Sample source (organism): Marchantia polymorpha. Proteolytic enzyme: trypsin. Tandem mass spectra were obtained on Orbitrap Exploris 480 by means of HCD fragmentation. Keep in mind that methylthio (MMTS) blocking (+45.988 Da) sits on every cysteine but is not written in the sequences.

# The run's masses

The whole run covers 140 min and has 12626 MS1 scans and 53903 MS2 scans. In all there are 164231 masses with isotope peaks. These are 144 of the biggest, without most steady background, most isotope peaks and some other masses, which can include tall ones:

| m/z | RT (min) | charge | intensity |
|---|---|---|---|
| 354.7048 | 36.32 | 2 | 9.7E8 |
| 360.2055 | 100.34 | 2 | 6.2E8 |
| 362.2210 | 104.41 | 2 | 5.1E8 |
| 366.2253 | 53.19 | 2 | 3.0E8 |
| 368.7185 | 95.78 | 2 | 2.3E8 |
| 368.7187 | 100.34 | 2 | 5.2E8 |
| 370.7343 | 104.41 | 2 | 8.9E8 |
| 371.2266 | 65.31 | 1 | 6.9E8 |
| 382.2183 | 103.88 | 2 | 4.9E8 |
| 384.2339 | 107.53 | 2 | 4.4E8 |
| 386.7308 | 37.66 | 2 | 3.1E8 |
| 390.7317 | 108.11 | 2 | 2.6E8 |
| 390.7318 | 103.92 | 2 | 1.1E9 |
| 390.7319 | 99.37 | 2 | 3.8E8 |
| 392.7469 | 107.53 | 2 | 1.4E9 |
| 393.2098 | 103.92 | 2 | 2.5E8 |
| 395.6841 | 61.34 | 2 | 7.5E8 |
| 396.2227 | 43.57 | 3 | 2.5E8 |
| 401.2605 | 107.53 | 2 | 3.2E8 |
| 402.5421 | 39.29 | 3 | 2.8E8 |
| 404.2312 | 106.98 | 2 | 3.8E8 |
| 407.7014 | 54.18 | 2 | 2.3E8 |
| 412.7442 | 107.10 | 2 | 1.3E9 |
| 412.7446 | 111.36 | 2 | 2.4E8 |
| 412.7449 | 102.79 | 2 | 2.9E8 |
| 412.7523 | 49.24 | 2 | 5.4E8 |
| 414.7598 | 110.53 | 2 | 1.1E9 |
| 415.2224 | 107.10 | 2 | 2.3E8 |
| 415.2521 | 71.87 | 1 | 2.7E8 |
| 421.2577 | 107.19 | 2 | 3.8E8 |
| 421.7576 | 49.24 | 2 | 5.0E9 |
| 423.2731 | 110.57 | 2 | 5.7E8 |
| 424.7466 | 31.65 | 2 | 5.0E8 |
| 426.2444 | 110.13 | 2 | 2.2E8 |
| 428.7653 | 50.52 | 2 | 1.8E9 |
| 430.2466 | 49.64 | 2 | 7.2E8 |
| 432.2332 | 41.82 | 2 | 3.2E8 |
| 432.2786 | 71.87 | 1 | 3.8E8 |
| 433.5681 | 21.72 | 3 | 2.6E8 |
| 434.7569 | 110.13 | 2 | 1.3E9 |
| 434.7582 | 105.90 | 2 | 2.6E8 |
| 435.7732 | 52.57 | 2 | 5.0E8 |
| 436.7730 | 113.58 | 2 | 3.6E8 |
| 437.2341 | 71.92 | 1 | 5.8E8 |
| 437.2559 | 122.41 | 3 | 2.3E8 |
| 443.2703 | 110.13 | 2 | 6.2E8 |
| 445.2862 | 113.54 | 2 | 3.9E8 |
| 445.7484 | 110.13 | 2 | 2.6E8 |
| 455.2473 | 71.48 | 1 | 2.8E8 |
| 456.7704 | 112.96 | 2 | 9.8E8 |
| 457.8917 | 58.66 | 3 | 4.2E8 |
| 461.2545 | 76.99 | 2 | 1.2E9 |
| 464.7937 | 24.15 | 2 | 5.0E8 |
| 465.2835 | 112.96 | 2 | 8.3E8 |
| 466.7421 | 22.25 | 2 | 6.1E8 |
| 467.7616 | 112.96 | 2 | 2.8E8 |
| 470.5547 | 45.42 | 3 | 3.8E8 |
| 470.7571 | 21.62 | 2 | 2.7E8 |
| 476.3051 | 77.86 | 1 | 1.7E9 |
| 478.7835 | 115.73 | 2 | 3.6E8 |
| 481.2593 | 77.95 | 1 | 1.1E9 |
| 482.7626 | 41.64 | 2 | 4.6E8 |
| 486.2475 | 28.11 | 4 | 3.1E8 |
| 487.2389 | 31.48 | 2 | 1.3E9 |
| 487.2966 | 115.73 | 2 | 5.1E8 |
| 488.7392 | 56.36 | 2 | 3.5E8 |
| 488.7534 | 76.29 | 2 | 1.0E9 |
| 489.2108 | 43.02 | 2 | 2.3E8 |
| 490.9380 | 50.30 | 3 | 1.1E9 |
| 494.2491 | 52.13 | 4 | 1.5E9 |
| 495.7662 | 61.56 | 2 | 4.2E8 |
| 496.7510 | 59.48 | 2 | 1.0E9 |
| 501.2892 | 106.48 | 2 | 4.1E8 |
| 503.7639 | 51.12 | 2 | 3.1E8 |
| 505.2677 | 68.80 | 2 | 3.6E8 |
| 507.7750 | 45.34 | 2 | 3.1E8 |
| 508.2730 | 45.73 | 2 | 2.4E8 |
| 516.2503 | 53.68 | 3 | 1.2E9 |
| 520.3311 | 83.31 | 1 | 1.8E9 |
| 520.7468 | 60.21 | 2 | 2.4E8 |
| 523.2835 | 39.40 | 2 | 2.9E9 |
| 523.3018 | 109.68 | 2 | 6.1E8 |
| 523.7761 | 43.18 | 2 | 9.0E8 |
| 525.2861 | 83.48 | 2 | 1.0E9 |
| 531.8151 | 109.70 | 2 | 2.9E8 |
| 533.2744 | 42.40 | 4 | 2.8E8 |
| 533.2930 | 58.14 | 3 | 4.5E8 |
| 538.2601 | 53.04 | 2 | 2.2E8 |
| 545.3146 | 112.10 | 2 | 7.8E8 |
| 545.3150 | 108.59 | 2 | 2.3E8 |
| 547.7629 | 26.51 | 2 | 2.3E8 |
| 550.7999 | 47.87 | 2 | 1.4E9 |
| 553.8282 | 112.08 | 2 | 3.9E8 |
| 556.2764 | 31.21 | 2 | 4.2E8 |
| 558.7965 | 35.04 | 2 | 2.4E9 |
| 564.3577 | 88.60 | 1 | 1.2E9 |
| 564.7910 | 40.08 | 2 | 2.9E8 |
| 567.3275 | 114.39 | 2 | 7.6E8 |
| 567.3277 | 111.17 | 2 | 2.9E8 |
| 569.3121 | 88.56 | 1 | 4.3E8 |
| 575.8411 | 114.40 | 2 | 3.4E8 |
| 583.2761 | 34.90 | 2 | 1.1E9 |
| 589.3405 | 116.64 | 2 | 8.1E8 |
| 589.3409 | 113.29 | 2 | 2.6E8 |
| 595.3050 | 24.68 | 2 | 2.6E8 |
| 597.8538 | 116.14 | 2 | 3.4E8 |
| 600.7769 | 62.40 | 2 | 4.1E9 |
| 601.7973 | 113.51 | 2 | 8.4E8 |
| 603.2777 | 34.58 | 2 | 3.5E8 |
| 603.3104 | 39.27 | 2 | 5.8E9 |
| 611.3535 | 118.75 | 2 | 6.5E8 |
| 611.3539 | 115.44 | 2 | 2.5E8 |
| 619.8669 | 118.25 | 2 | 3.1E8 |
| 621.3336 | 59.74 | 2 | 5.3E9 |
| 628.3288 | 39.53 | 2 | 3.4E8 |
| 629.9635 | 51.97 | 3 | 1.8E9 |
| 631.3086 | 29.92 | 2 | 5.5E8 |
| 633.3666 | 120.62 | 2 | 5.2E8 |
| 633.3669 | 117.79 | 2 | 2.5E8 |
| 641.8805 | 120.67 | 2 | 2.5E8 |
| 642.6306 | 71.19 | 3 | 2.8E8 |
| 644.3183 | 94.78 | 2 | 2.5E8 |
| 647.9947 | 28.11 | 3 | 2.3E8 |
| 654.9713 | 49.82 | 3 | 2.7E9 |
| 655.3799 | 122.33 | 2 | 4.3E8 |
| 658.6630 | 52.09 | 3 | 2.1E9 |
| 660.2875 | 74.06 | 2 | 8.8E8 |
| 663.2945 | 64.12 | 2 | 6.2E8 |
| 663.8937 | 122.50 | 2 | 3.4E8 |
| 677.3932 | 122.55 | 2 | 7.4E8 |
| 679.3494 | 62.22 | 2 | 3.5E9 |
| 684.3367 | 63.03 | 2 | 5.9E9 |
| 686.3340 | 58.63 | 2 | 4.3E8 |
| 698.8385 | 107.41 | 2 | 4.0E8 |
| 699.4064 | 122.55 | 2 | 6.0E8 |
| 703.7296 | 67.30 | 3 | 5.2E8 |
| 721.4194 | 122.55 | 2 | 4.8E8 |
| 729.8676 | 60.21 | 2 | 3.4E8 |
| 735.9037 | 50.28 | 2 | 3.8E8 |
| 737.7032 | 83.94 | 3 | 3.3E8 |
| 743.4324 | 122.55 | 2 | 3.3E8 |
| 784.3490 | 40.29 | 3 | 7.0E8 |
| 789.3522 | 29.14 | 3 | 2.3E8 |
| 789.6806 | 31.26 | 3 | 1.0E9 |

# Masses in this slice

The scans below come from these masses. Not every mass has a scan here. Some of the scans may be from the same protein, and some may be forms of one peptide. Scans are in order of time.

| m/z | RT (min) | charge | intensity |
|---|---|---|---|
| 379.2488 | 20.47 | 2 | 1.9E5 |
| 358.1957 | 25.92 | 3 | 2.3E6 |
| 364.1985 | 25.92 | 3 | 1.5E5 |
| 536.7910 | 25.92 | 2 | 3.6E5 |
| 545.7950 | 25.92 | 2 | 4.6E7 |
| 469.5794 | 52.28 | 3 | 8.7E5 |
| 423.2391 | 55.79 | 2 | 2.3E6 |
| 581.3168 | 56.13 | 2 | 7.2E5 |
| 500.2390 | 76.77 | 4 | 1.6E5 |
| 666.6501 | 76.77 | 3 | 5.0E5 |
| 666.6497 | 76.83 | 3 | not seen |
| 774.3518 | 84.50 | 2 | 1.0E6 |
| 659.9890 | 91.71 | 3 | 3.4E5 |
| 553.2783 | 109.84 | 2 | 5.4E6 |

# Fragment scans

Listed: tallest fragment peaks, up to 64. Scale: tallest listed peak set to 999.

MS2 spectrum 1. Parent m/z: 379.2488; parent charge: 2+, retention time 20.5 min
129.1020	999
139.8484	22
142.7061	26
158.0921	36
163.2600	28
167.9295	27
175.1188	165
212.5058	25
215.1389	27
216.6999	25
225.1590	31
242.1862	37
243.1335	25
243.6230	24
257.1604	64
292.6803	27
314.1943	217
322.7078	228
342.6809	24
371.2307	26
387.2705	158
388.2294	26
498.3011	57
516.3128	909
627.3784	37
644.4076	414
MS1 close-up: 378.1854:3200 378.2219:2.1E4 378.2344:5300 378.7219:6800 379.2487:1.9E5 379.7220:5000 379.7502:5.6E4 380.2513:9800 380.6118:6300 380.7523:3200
Best candidate: no confident match

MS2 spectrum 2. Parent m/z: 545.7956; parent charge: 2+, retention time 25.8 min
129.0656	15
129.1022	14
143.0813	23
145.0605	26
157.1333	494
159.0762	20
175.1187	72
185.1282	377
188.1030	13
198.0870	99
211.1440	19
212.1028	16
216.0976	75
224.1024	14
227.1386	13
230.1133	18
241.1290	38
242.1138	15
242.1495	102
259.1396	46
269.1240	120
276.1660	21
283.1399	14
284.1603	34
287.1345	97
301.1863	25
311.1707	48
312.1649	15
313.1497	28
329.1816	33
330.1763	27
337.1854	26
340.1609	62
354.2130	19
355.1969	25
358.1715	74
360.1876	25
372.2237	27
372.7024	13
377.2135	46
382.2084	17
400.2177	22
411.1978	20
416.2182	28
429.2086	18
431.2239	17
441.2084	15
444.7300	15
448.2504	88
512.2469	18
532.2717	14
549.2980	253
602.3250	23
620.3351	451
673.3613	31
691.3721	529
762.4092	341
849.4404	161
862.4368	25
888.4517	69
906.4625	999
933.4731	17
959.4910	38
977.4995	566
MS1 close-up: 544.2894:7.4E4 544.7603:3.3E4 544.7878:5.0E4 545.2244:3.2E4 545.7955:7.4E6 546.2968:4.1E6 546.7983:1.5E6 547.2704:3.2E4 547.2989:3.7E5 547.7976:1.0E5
Best candidate: IAGSAAATATTR, 99%
Protein: Translation elongation factor EF1B beta/delta subunit guanine nucleotide exchange domain-containing protein (MARPO_0064s0033, A0A2R6WR75)
Annotated peaks:
175.12,y1
276.17,y2
377.21,y3
448.25,y4
549.30,y5
620.34,y6
691.37,y7
762.41,y8
849.44,y9
906.46,y10
977.50,y11
185.13,b2
242.15,b3
329.18,b4
400.22,b5
259.14,y2-NH3
360.19,y3-NH3
431.22,y4-NH3
532.27,y5-NH3
602.33,y6-H2O
673.36,y7-H2O
337.19,y7-H2O++
372.70,y8-H2O++
416.22,y9-H2O++
888.45,y10-H2O
444.73,y10-H2O++
959.49,y11-H2O
311.17,b4-H2O
382.21,b5-H2O
157.13,a2
301.19,a4
372.22,a5
129.07,internal AG
143.08,internal AA
145.06,internal GS
159.08,internal SA
198.09,internal AGS-H2O
212.10,internal SAA-H2O
216.10,internal AGS
230.11,internal SAA
287.13,internal AGSA

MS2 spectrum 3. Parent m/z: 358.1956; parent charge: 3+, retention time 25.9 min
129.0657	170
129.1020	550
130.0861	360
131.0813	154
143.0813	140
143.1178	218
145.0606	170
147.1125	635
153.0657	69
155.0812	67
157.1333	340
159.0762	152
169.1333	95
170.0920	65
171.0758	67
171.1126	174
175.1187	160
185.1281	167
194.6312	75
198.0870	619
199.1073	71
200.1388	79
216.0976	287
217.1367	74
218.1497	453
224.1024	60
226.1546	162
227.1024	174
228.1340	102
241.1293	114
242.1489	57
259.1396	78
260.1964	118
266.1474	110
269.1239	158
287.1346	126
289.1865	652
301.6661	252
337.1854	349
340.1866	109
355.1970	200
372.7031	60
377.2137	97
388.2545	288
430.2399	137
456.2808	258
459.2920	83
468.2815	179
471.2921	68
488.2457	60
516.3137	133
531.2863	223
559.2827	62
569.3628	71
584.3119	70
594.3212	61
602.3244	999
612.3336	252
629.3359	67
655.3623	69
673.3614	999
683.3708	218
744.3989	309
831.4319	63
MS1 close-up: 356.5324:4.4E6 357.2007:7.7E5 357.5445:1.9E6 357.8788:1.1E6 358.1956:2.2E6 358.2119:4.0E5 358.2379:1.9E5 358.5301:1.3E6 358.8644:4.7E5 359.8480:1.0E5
Best candidate: IAGSAAAT(-18.01)ATTR, 45%; IAGSAAATAT(-18.01)TR, 15%; IAGSAAATATT(-18.01)R, 15%
Too few site-determining ions to place the modification firmly.
Protein: Translation elongation factor EF1B beta/delta subunit guanine nucleotide exchange domain-containing protein (MARPO_0064s0033, A0A2R6WR75), if the peptide is right
Annotated peaks under the best match:
175.12,y1
377.21,y3
531.29,y5
266.15,y5++
602.32,y6
301.67,y6++
673.36,y7
337.19,y7++
744.40,y8
372.70,y8++
831.43,y9
185.13,b2
242.15,b3
259.14,y2-NH3
430.24,y4-H2O
584.31,y6-H2O
157.13,a2
198.09,internal AGS-H2O
216.10,internal AGS
287.13,internal AGSA

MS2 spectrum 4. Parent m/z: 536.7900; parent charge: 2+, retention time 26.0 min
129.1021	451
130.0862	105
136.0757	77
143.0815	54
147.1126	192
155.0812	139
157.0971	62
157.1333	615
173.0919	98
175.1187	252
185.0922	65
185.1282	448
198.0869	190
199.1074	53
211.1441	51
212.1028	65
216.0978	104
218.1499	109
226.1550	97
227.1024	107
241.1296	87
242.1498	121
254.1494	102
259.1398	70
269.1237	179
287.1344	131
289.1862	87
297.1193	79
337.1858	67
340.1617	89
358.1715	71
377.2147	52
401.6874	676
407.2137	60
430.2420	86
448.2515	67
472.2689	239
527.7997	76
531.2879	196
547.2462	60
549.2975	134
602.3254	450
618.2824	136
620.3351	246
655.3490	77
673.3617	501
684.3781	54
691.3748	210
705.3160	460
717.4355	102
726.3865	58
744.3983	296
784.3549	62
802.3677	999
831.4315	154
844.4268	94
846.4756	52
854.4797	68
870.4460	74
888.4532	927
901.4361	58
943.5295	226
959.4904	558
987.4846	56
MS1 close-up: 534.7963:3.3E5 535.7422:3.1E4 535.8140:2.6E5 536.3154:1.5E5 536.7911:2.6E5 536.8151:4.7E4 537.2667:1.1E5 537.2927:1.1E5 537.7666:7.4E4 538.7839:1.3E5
Best candidate: unidentified

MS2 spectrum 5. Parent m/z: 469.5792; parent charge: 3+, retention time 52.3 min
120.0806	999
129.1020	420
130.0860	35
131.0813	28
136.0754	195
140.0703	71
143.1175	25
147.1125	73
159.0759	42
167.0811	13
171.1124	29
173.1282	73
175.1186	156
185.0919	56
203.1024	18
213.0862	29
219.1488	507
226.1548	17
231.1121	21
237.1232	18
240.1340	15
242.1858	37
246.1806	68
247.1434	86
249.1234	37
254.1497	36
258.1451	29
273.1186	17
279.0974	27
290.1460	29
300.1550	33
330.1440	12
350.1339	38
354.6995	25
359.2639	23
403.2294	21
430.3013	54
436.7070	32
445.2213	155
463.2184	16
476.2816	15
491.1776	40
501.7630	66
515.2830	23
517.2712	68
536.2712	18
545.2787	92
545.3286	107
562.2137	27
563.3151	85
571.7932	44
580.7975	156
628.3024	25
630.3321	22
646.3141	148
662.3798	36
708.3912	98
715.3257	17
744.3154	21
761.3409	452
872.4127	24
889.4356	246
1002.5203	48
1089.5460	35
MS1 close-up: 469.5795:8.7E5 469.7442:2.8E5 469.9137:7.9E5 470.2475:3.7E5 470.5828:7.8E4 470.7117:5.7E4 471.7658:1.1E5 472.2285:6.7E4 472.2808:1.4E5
Best candidate: FVASLKDENIDR, 99%
Protein: E3 ubiquitin-protein ligase (AXG93_3483s1160, A0A176WBV9)
Annotated peaks:
175.12,y1
290.15,y2
403.23,y3
517.27,y4
646.31,y5
761.34,y6
889.44,y7
445.22,y7++
1002.52,y8
501.76,y8++
1089.55,y9
545.28,y9++
580.80,y10++
630.33,y11++
247.14,b2
273.12,y2-NH3
628.30,y5-H2O
744.32,y6-NH3
872.41,y7-NH3
436.71,y7-NH3++
536.27,y9-H2O++
571.79,y10-H2O++
219.15,a2
131.08,internal AS-CO
143.12,internal VA-CO
159.08,internal AS
171.11,internal VA
240.13,internal VAS-H2O
242.19,internal LK
258.15,internal VAS
120.08,Imm-F

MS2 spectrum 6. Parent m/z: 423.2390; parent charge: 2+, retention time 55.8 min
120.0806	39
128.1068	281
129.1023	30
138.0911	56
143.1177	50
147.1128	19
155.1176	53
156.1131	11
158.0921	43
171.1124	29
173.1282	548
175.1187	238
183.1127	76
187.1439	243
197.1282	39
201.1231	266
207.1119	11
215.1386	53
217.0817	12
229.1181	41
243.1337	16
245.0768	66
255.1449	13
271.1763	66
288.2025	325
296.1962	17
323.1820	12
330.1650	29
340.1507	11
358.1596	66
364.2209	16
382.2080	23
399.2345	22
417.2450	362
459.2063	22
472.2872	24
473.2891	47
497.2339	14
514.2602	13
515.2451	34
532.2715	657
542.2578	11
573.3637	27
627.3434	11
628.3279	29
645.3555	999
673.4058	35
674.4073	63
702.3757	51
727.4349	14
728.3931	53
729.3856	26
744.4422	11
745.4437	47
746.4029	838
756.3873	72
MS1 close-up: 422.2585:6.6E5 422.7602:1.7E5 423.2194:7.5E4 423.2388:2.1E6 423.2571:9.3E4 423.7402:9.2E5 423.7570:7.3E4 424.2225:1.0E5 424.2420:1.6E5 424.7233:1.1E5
Best candidate: VTIDELR, 99%
Protein: Germin-like protein (Mp_5g00710, A0AAF6BDJ2)
Annotated peaks:
175.12,y1
288.20,y2
417.25,y3
532.27,y4
645.36,y5
323.18,y5++
746.40,y6
201.12,b2
158.09,y1-NH3
271.18,y2-NH3
399.23,y3-H2O
514.26,y4-H2O
515.25,y4-NH3
627.34,y5-H2O
628.33,y5-NH3
728.39,y6-H2O
183.11,b2-H2O
296.20,b3-H2O
173.13,a2
187.14,internal TI-CO
197.13,internal TI-H2O
215.14,internal TI
217.08,internal DE-CO
229.12,internal ID
243.13,internal EL
245.08,internal DE
330.17,internal TID
340.15,internal IDE-H2O
358.16,internal IDE
459.21,internal TIDE

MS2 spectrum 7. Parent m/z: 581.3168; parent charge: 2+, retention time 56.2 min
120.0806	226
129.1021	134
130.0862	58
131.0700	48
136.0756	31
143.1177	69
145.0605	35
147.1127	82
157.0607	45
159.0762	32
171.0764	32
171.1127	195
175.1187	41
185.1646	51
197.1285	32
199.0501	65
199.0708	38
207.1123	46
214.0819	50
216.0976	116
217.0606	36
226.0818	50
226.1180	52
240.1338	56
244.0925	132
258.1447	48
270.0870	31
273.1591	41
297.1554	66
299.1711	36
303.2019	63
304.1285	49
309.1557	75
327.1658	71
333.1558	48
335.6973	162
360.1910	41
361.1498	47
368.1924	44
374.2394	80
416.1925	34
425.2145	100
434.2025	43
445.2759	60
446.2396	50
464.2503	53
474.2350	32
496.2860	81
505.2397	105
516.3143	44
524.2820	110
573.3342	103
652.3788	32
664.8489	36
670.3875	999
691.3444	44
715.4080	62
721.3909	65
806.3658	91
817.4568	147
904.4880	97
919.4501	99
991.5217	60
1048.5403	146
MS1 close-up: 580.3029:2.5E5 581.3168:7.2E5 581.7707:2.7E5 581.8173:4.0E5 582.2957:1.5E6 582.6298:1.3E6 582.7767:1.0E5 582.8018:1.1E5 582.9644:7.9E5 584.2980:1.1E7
Best candidate: LGSSFPGAAAGVK, 99%
Protein: Translation elongation factor EF1B beta/delta subunit guanine nucleotide exchange domain-containing protein (MARPO_0064s0033, A0A2R6WR75)
Annotated peaks:
147.11,y1
303.20,y3
374.24,y4
445.28,y5
516.31,y6
573.33,y7
670.39,y8
335.70,y8++
817.46,y9
904.49,y10
991.52,y11
1048.54,y12
171.11,b2
258.14,b3
129.10,y1-H2O
130.09,y1-NH3
240.13,b3-H2O
327.17,b4-H2O
474.24,b5-H2O
143.12,a2
145.06,internal GS
226.12,internal PGA
297.16,internal PGAA
299.17,internal AAGV
368.19,internal PGAAA
425.21,internal PGAAAG
120.08,Imm-F

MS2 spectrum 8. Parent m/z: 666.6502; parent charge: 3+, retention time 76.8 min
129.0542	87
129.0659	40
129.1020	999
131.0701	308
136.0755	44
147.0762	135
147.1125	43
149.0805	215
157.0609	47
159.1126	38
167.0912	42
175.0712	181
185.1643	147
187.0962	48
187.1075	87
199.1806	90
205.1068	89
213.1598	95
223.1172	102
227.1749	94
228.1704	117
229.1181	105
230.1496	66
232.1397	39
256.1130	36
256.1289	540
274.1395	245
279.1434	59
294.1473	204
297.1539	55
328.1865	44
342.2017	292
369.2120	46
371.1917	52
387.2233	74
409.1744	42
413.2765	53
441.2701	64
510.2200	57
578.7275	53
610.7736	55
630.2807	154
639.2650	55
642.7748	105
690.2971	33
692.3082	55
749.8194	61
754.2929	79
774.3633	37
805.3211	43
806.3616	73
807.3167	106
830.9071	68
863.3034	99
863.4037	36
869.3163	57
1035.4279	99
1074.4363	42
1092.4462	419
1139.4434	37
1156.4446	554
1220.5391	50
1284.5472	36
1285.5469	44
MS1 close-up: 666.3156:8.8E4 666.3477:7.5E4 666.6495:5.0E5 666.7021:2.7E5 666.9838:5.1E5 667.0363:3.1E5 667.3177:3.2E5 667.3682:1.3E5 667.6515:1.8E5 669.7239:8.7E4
Best candidate: SSVLLDVKPW(+3.99)DDETDM(+15.99)K, 90%
Protein: Translation elongation factor EF1B beta/delta subunit guanine nucleotide exchange domain-containing protein (MARPO_0064s0033, A0A2R6WR75)
Annotated peaks:
147.11,y1
294.15,y2
409.17,y3
510.22,y4
639.27,y5
754.29,y6
869.32,y7
1156.44,y9
578.73,y9++
1284.55,y10
642.77,y10++
692.31,y11++
749.82,y12++
806.36,y13++
175.07,b2
274.14,b3
387.22,b4
129.10,y1-H2O
230.15,y2-CH4SO
690.30,y6-CH4SO
805.32,y7-CH4SO
1092.45,y9-CH4SO
1220.54,y10-CH4SO
610.77,y10-CH4SO++
774.36,y13-CH4SO++
157.06,b2-H2O
256.13,b3-H2O
369.21,b4-H2O
147.08,a2
328.19,internal LDV
342.20,internal LLD
413.28,internal SVLL
441.27,internal VLLD
1285.55,y10 13C

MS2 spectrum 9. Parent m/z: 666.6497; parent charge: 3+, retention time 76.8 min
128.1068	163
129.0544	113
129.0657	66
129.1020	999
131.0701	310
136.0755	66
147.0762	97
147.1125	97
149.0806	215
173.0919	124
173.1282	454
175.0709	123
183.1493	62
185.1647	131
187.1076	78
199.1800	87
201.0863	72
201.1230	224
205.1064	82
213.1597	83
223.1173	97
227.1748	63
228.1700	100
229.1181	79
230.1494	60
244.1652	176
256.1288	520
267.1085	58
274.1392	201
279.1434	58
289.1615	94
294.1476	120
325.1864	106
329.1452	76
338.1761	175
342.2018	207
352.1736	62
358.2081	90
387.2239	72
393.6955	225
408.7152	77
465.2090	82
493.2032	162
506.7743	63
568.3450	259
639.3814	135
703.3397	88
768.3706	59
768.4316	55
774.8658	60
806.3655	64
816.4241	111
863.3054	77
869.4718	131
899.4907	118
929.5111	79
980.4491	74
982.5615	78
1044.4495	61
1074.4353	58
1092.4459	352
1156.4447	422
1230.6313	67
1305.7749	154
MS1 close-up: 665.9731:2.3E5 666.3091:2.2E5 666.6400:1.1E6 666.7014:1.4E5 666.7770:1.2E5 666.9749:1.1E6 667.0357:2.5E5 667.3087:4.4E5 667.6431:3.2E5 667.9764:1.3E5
Best candidate: SSVLLDVKPW(+3.99)DDETDM(+15.99)K, 35%
Protein: Translation elongation factor EF1B beta/delta subunit guanine nucleotide exchange domain-containing protein (MARPO_0064s0033, A0A2R6WR75), if the peptide is right
Annotated peaks:
147.11,y1
294.15,y2
1156.44,y9
806.37,y13++
175.07,b2
274.14,b3
387.22,b4
129.10,y1-H2O
230.15,y2-CH4SO
1092.45,y9-CH4SO
256.13,b3-H2O
147.08,a2
342.20,internal LLD

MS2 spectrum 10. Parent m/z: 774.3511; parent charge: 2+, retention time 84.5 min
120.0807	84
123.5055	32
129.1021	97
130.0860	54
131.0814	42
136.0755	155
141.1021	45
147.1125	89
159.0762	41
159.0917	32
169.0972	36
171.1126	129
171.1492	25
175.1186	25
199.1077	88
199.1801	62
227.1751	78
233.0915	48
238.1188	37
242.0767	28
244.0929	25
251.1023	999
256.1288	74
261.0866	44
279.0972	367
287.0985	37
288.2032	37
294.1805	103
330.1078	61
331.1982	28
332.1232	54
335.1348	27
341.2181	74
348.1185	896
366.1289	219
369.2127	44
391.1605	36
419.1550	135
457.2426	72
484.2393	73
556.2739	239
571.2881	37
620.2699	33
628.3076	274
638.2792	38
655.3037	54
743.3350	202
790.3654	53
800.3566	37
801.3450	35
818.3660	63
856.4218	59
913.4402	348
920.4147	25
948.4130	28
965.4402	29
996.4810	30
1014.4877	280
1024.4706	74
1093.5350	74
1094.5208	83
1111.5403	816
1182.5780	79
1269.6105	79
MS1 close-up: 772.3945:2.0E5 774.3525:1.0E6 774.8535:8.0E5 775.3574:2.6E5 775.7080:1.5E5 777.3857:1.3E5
Best candidate: DYSAPTGIDGNYFK, 99%
Protein: Germin-like protein (Mp_5g00710, A0AAF6BDJ2)
Annotated peaks:
147.11,y1
294.18,y2
457.24,y3
571.29,y4
628.31,y5
743.34,y6
856.42,y7
913.44,y8
1014.49,y9
1111.54,y10
556.27,y10++
1182.58,y11
1269.61,y12
279.10,b2
366.13,b3
129.10,y1-H2O
130.09,y1-NH3
996.48,y9-H2O
1093.54,y10-H2O
1094.52,y10-NH3
261.09,b2-H2O
348.12,b3-H2O
419.16,b4-H2O
251.10,a2
131.08,internal SA-CO
141.10,internal AP-CO
159.08,internal SA
169.10,internal AP
171.11,internal GI
199.11,internal PT
238.12,internal SAP-H2O
256.13,internal SAP
287.10,internal DGN
335.13,internal GNY
369.21,internal PTGI
484.24,internal PTGID
120.08,Imm-F
136.08,Imm-Y

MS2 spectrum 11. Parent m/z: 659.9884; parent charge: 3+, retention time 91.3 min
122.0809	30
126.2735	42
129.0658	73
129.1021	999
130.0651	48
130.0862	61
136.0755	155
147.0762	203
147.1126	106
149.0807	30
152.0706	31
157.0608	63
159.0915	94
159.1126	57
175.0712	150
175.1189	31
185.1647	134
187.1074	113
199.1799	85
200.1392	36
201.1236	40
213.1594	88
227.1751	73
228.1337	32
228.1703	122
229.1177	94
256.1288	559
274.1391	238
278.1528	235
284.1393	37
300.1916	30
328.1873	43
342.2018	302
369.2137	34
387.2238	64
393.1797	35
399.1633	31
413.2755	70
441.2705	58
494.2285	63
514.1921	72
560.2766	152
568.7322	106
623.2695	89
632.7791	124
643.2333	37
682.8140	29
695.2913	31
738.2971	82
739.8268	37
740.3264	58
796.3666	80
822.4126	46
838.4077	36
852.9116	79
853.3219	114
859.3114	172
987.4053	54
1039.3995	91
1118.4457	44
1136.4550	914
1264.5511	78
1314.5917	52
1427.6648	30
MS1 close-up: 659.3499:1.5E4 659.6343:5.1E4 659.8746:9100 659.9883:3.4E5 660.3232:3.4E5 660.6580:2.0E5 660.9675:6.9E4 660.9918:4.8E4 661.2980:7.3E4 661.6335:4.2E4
Relative to scan 8, the neutral mass is about 19.99 Da lighter. The peaks in common include scan 8's b2, b3, b4 and y1. Shifted by that mass, divided by the ion's charge: that scan's y9 to 1136.46, y9++ to 568.73, y10 to 1264.55, y10++ to 632.78, y12++ to 739.83.
Best candidate: SSVLLDVKPWDDETDMK, 99%
Protein: Translation elongation factor EF1B beta/delta subunit guanine nucleotide exchange domain-containing protein (MARPO_0064s0033, A0A2R6WR75)
Annotated peaks:
147.11,y1
278.15,y2
393.18,y3
494.23,y4
623.27,y5
738.30,y6
853.32,y7
1039.40,y8
1136.46,y9
568.73,y9++
1264.55,y10
632.78,y10++
739.83,y12++
796.37,y13++
852.91,y14++
175.07,b2
274.14,b3
387.22,b4
129.10,y1-H2O
130.09,y1-NH3
1118.45,y9-H2O
157.06,b2-H2O
256.13,b3-H2O
369.21,b4-H2O
147.08,a2
159.11,internal SV-CO
185.16,internal VL-CO
187.11,internal SV
199.18,internal LL-CO
201.12,internal LD-CO
213.16,internal VL
227.18,internal LL
228.17,internal VK
229.12,internal LD
284.14,internal PW
300.19,internal SVL
328.19,internal LDV
342.20,internal LLD
399.16,internal PWD
413.28,internal SVLL
441.27,internal VLLD
514.19,internal PWDD
643.23,internal PWDDE
159.09,Imm-W
740.33,y12++ 13C

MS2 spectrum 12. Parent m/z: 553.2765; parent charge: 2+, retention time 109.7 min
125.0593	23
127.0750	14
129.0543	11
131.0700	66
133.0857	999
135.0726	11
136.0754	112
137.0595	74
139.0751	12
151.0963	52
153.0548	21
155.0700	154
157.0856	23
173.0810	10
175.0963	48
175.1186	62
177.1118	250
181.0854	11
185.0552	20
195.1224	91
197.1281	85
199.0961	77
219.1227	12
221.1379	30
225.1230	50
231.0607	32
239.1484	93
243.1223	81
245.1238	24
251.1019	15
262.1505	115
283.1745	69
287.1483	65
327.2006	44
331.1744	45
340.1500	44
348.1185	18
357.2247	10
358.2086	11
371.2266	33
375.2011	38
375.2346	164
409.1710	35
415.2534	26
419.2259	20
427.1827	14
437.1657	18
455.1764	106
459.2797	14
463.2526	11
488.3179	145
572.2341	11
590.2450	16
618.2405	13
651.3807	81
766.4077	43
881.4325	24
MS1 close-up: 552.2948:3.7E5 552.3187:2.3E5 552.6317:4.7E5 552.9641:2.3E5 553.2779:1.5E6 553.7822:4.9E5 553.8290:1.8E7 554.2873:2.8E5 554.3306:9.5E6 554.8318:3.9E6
Best candidate: (-17.03)-QLDDYLLSR, 99%
Protein: Translation elongation factor EF1B beta/delta subunit guanine nucleotide exchange domain-containing protein (MARPO_0064s0033, A0A2R6WR75)
Annotated peaks:
175.12,y1
262.15,y2
375.23,y3
488.32,y4
651.38,y5
766.41,y6
881.43,y7
225.12,b2
340.15,b3
455.18,b4
618.24,b5
245.12,y2-NH3
357.22,y3-H2O
358.21,y3-NH3
437.17,b4-H2O
197.13,a2
427.18,a4
590.25,a5
136.08,Imm-Y

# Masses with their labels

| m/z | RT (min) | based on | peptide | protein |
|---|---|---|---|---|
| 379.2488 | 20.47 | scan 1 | unassigned | - |
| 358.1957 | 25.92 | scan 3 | IAGSAAAT(-18.01)ATTR (only a guess) | Translation elongation factor EF1B beta/delta subunit guanine nucleotide exchange domain-containing protein (A0A2R6WR75), if the peptide is right |
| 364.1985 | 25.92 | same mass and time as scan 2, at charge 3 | IAGSAAATATTR | Translation elongation factor EF1B beta/delta subunit guanine nucleotide exchange domain-containing protein (A0A2R6WR75) |
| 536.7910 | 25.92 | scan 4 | unassigned | - |
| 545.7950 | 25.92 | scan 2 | IAGSAAATATTR | Translation elongation factor EF1B beta/delta subunit guanine nucleotide exchange domain-containing protein (A0A2R6WR75) |
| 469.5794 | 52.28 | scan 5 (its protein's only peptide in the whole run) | FVASLKDENIDR | E3 ubiquitin-protein ligase (A0A176WBV9) (rests on one peptide) |
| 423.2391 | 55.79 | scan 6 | VTIDELR | Germin-like protein (A0AAF6BDJ2) |
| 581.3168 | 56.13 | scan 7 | LGSSFPGAAAGVK | Translation elongation factor EF1B beta/delta subunit guanine nucleotide exchange domain-containing protein (A0A2R6WR75) |
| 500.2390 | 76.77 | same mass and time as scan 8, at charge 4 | SSVLLDVKPW(+3.99)DDETDM(+15.99)K | Translation elongation factor EF1B beta/delta subunit guanine nucleotide exchange domain-containing protein (A0A2R6WR75) |
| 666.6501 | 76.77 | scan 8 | SSVLLDVKPW(+3.99)DDETDM(+15.99)K | Translation elongation factor EF1B beta/delta subunit guanine nucleotide exchange domain-containing protein (A0A2R6WR75) |
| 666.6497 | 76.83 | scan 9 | SSVLLDVKPW(+3.99)DDETDM(+15.99)K (only a guess) | Translation elongation factor EF1B beta/delta subunit guanine nucleotide exchange domain-containing protein (A0A2R6WR75), if the peptide is right |
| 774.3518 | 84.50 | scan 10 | DYSAPTGIDGNYFK | Germin-like protein (A0AAF6BDJ2) |
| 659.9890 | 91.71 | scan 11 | SSVLLDVKPWDDETDMK | Translation elongation factor EF1B beta/delta subunit guanine nucleotide exchange domain-containing protein (A0A2R6WR75) |
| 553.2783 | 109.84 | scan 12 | (-17.03)-QLDDYLLSR | Translation elongation factor EF1B beta/delta subunit guanine nucleotide exchange domain-containing protein (A0A2R6WR75) |

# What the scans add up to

- Scans 2, 7, 8, 11 and 12: 4 peptides of Translation elongation factor EF1B beta/delta subunit guanine nucleotide exchange domain-containing protein (MARPO_0064s0033, A0A2R6WR75). These scans cover residues 16-24, 65-89 and 156-172 of its 244 residues. Scans 3 and 9 may belong here too.
- Scans 6 and 10: 2 peptides of Germin-like protein (Mp_5g00710, A0AAF6BDJ2). These scans cover residues 29-42 and 186-192 of its 197 residues.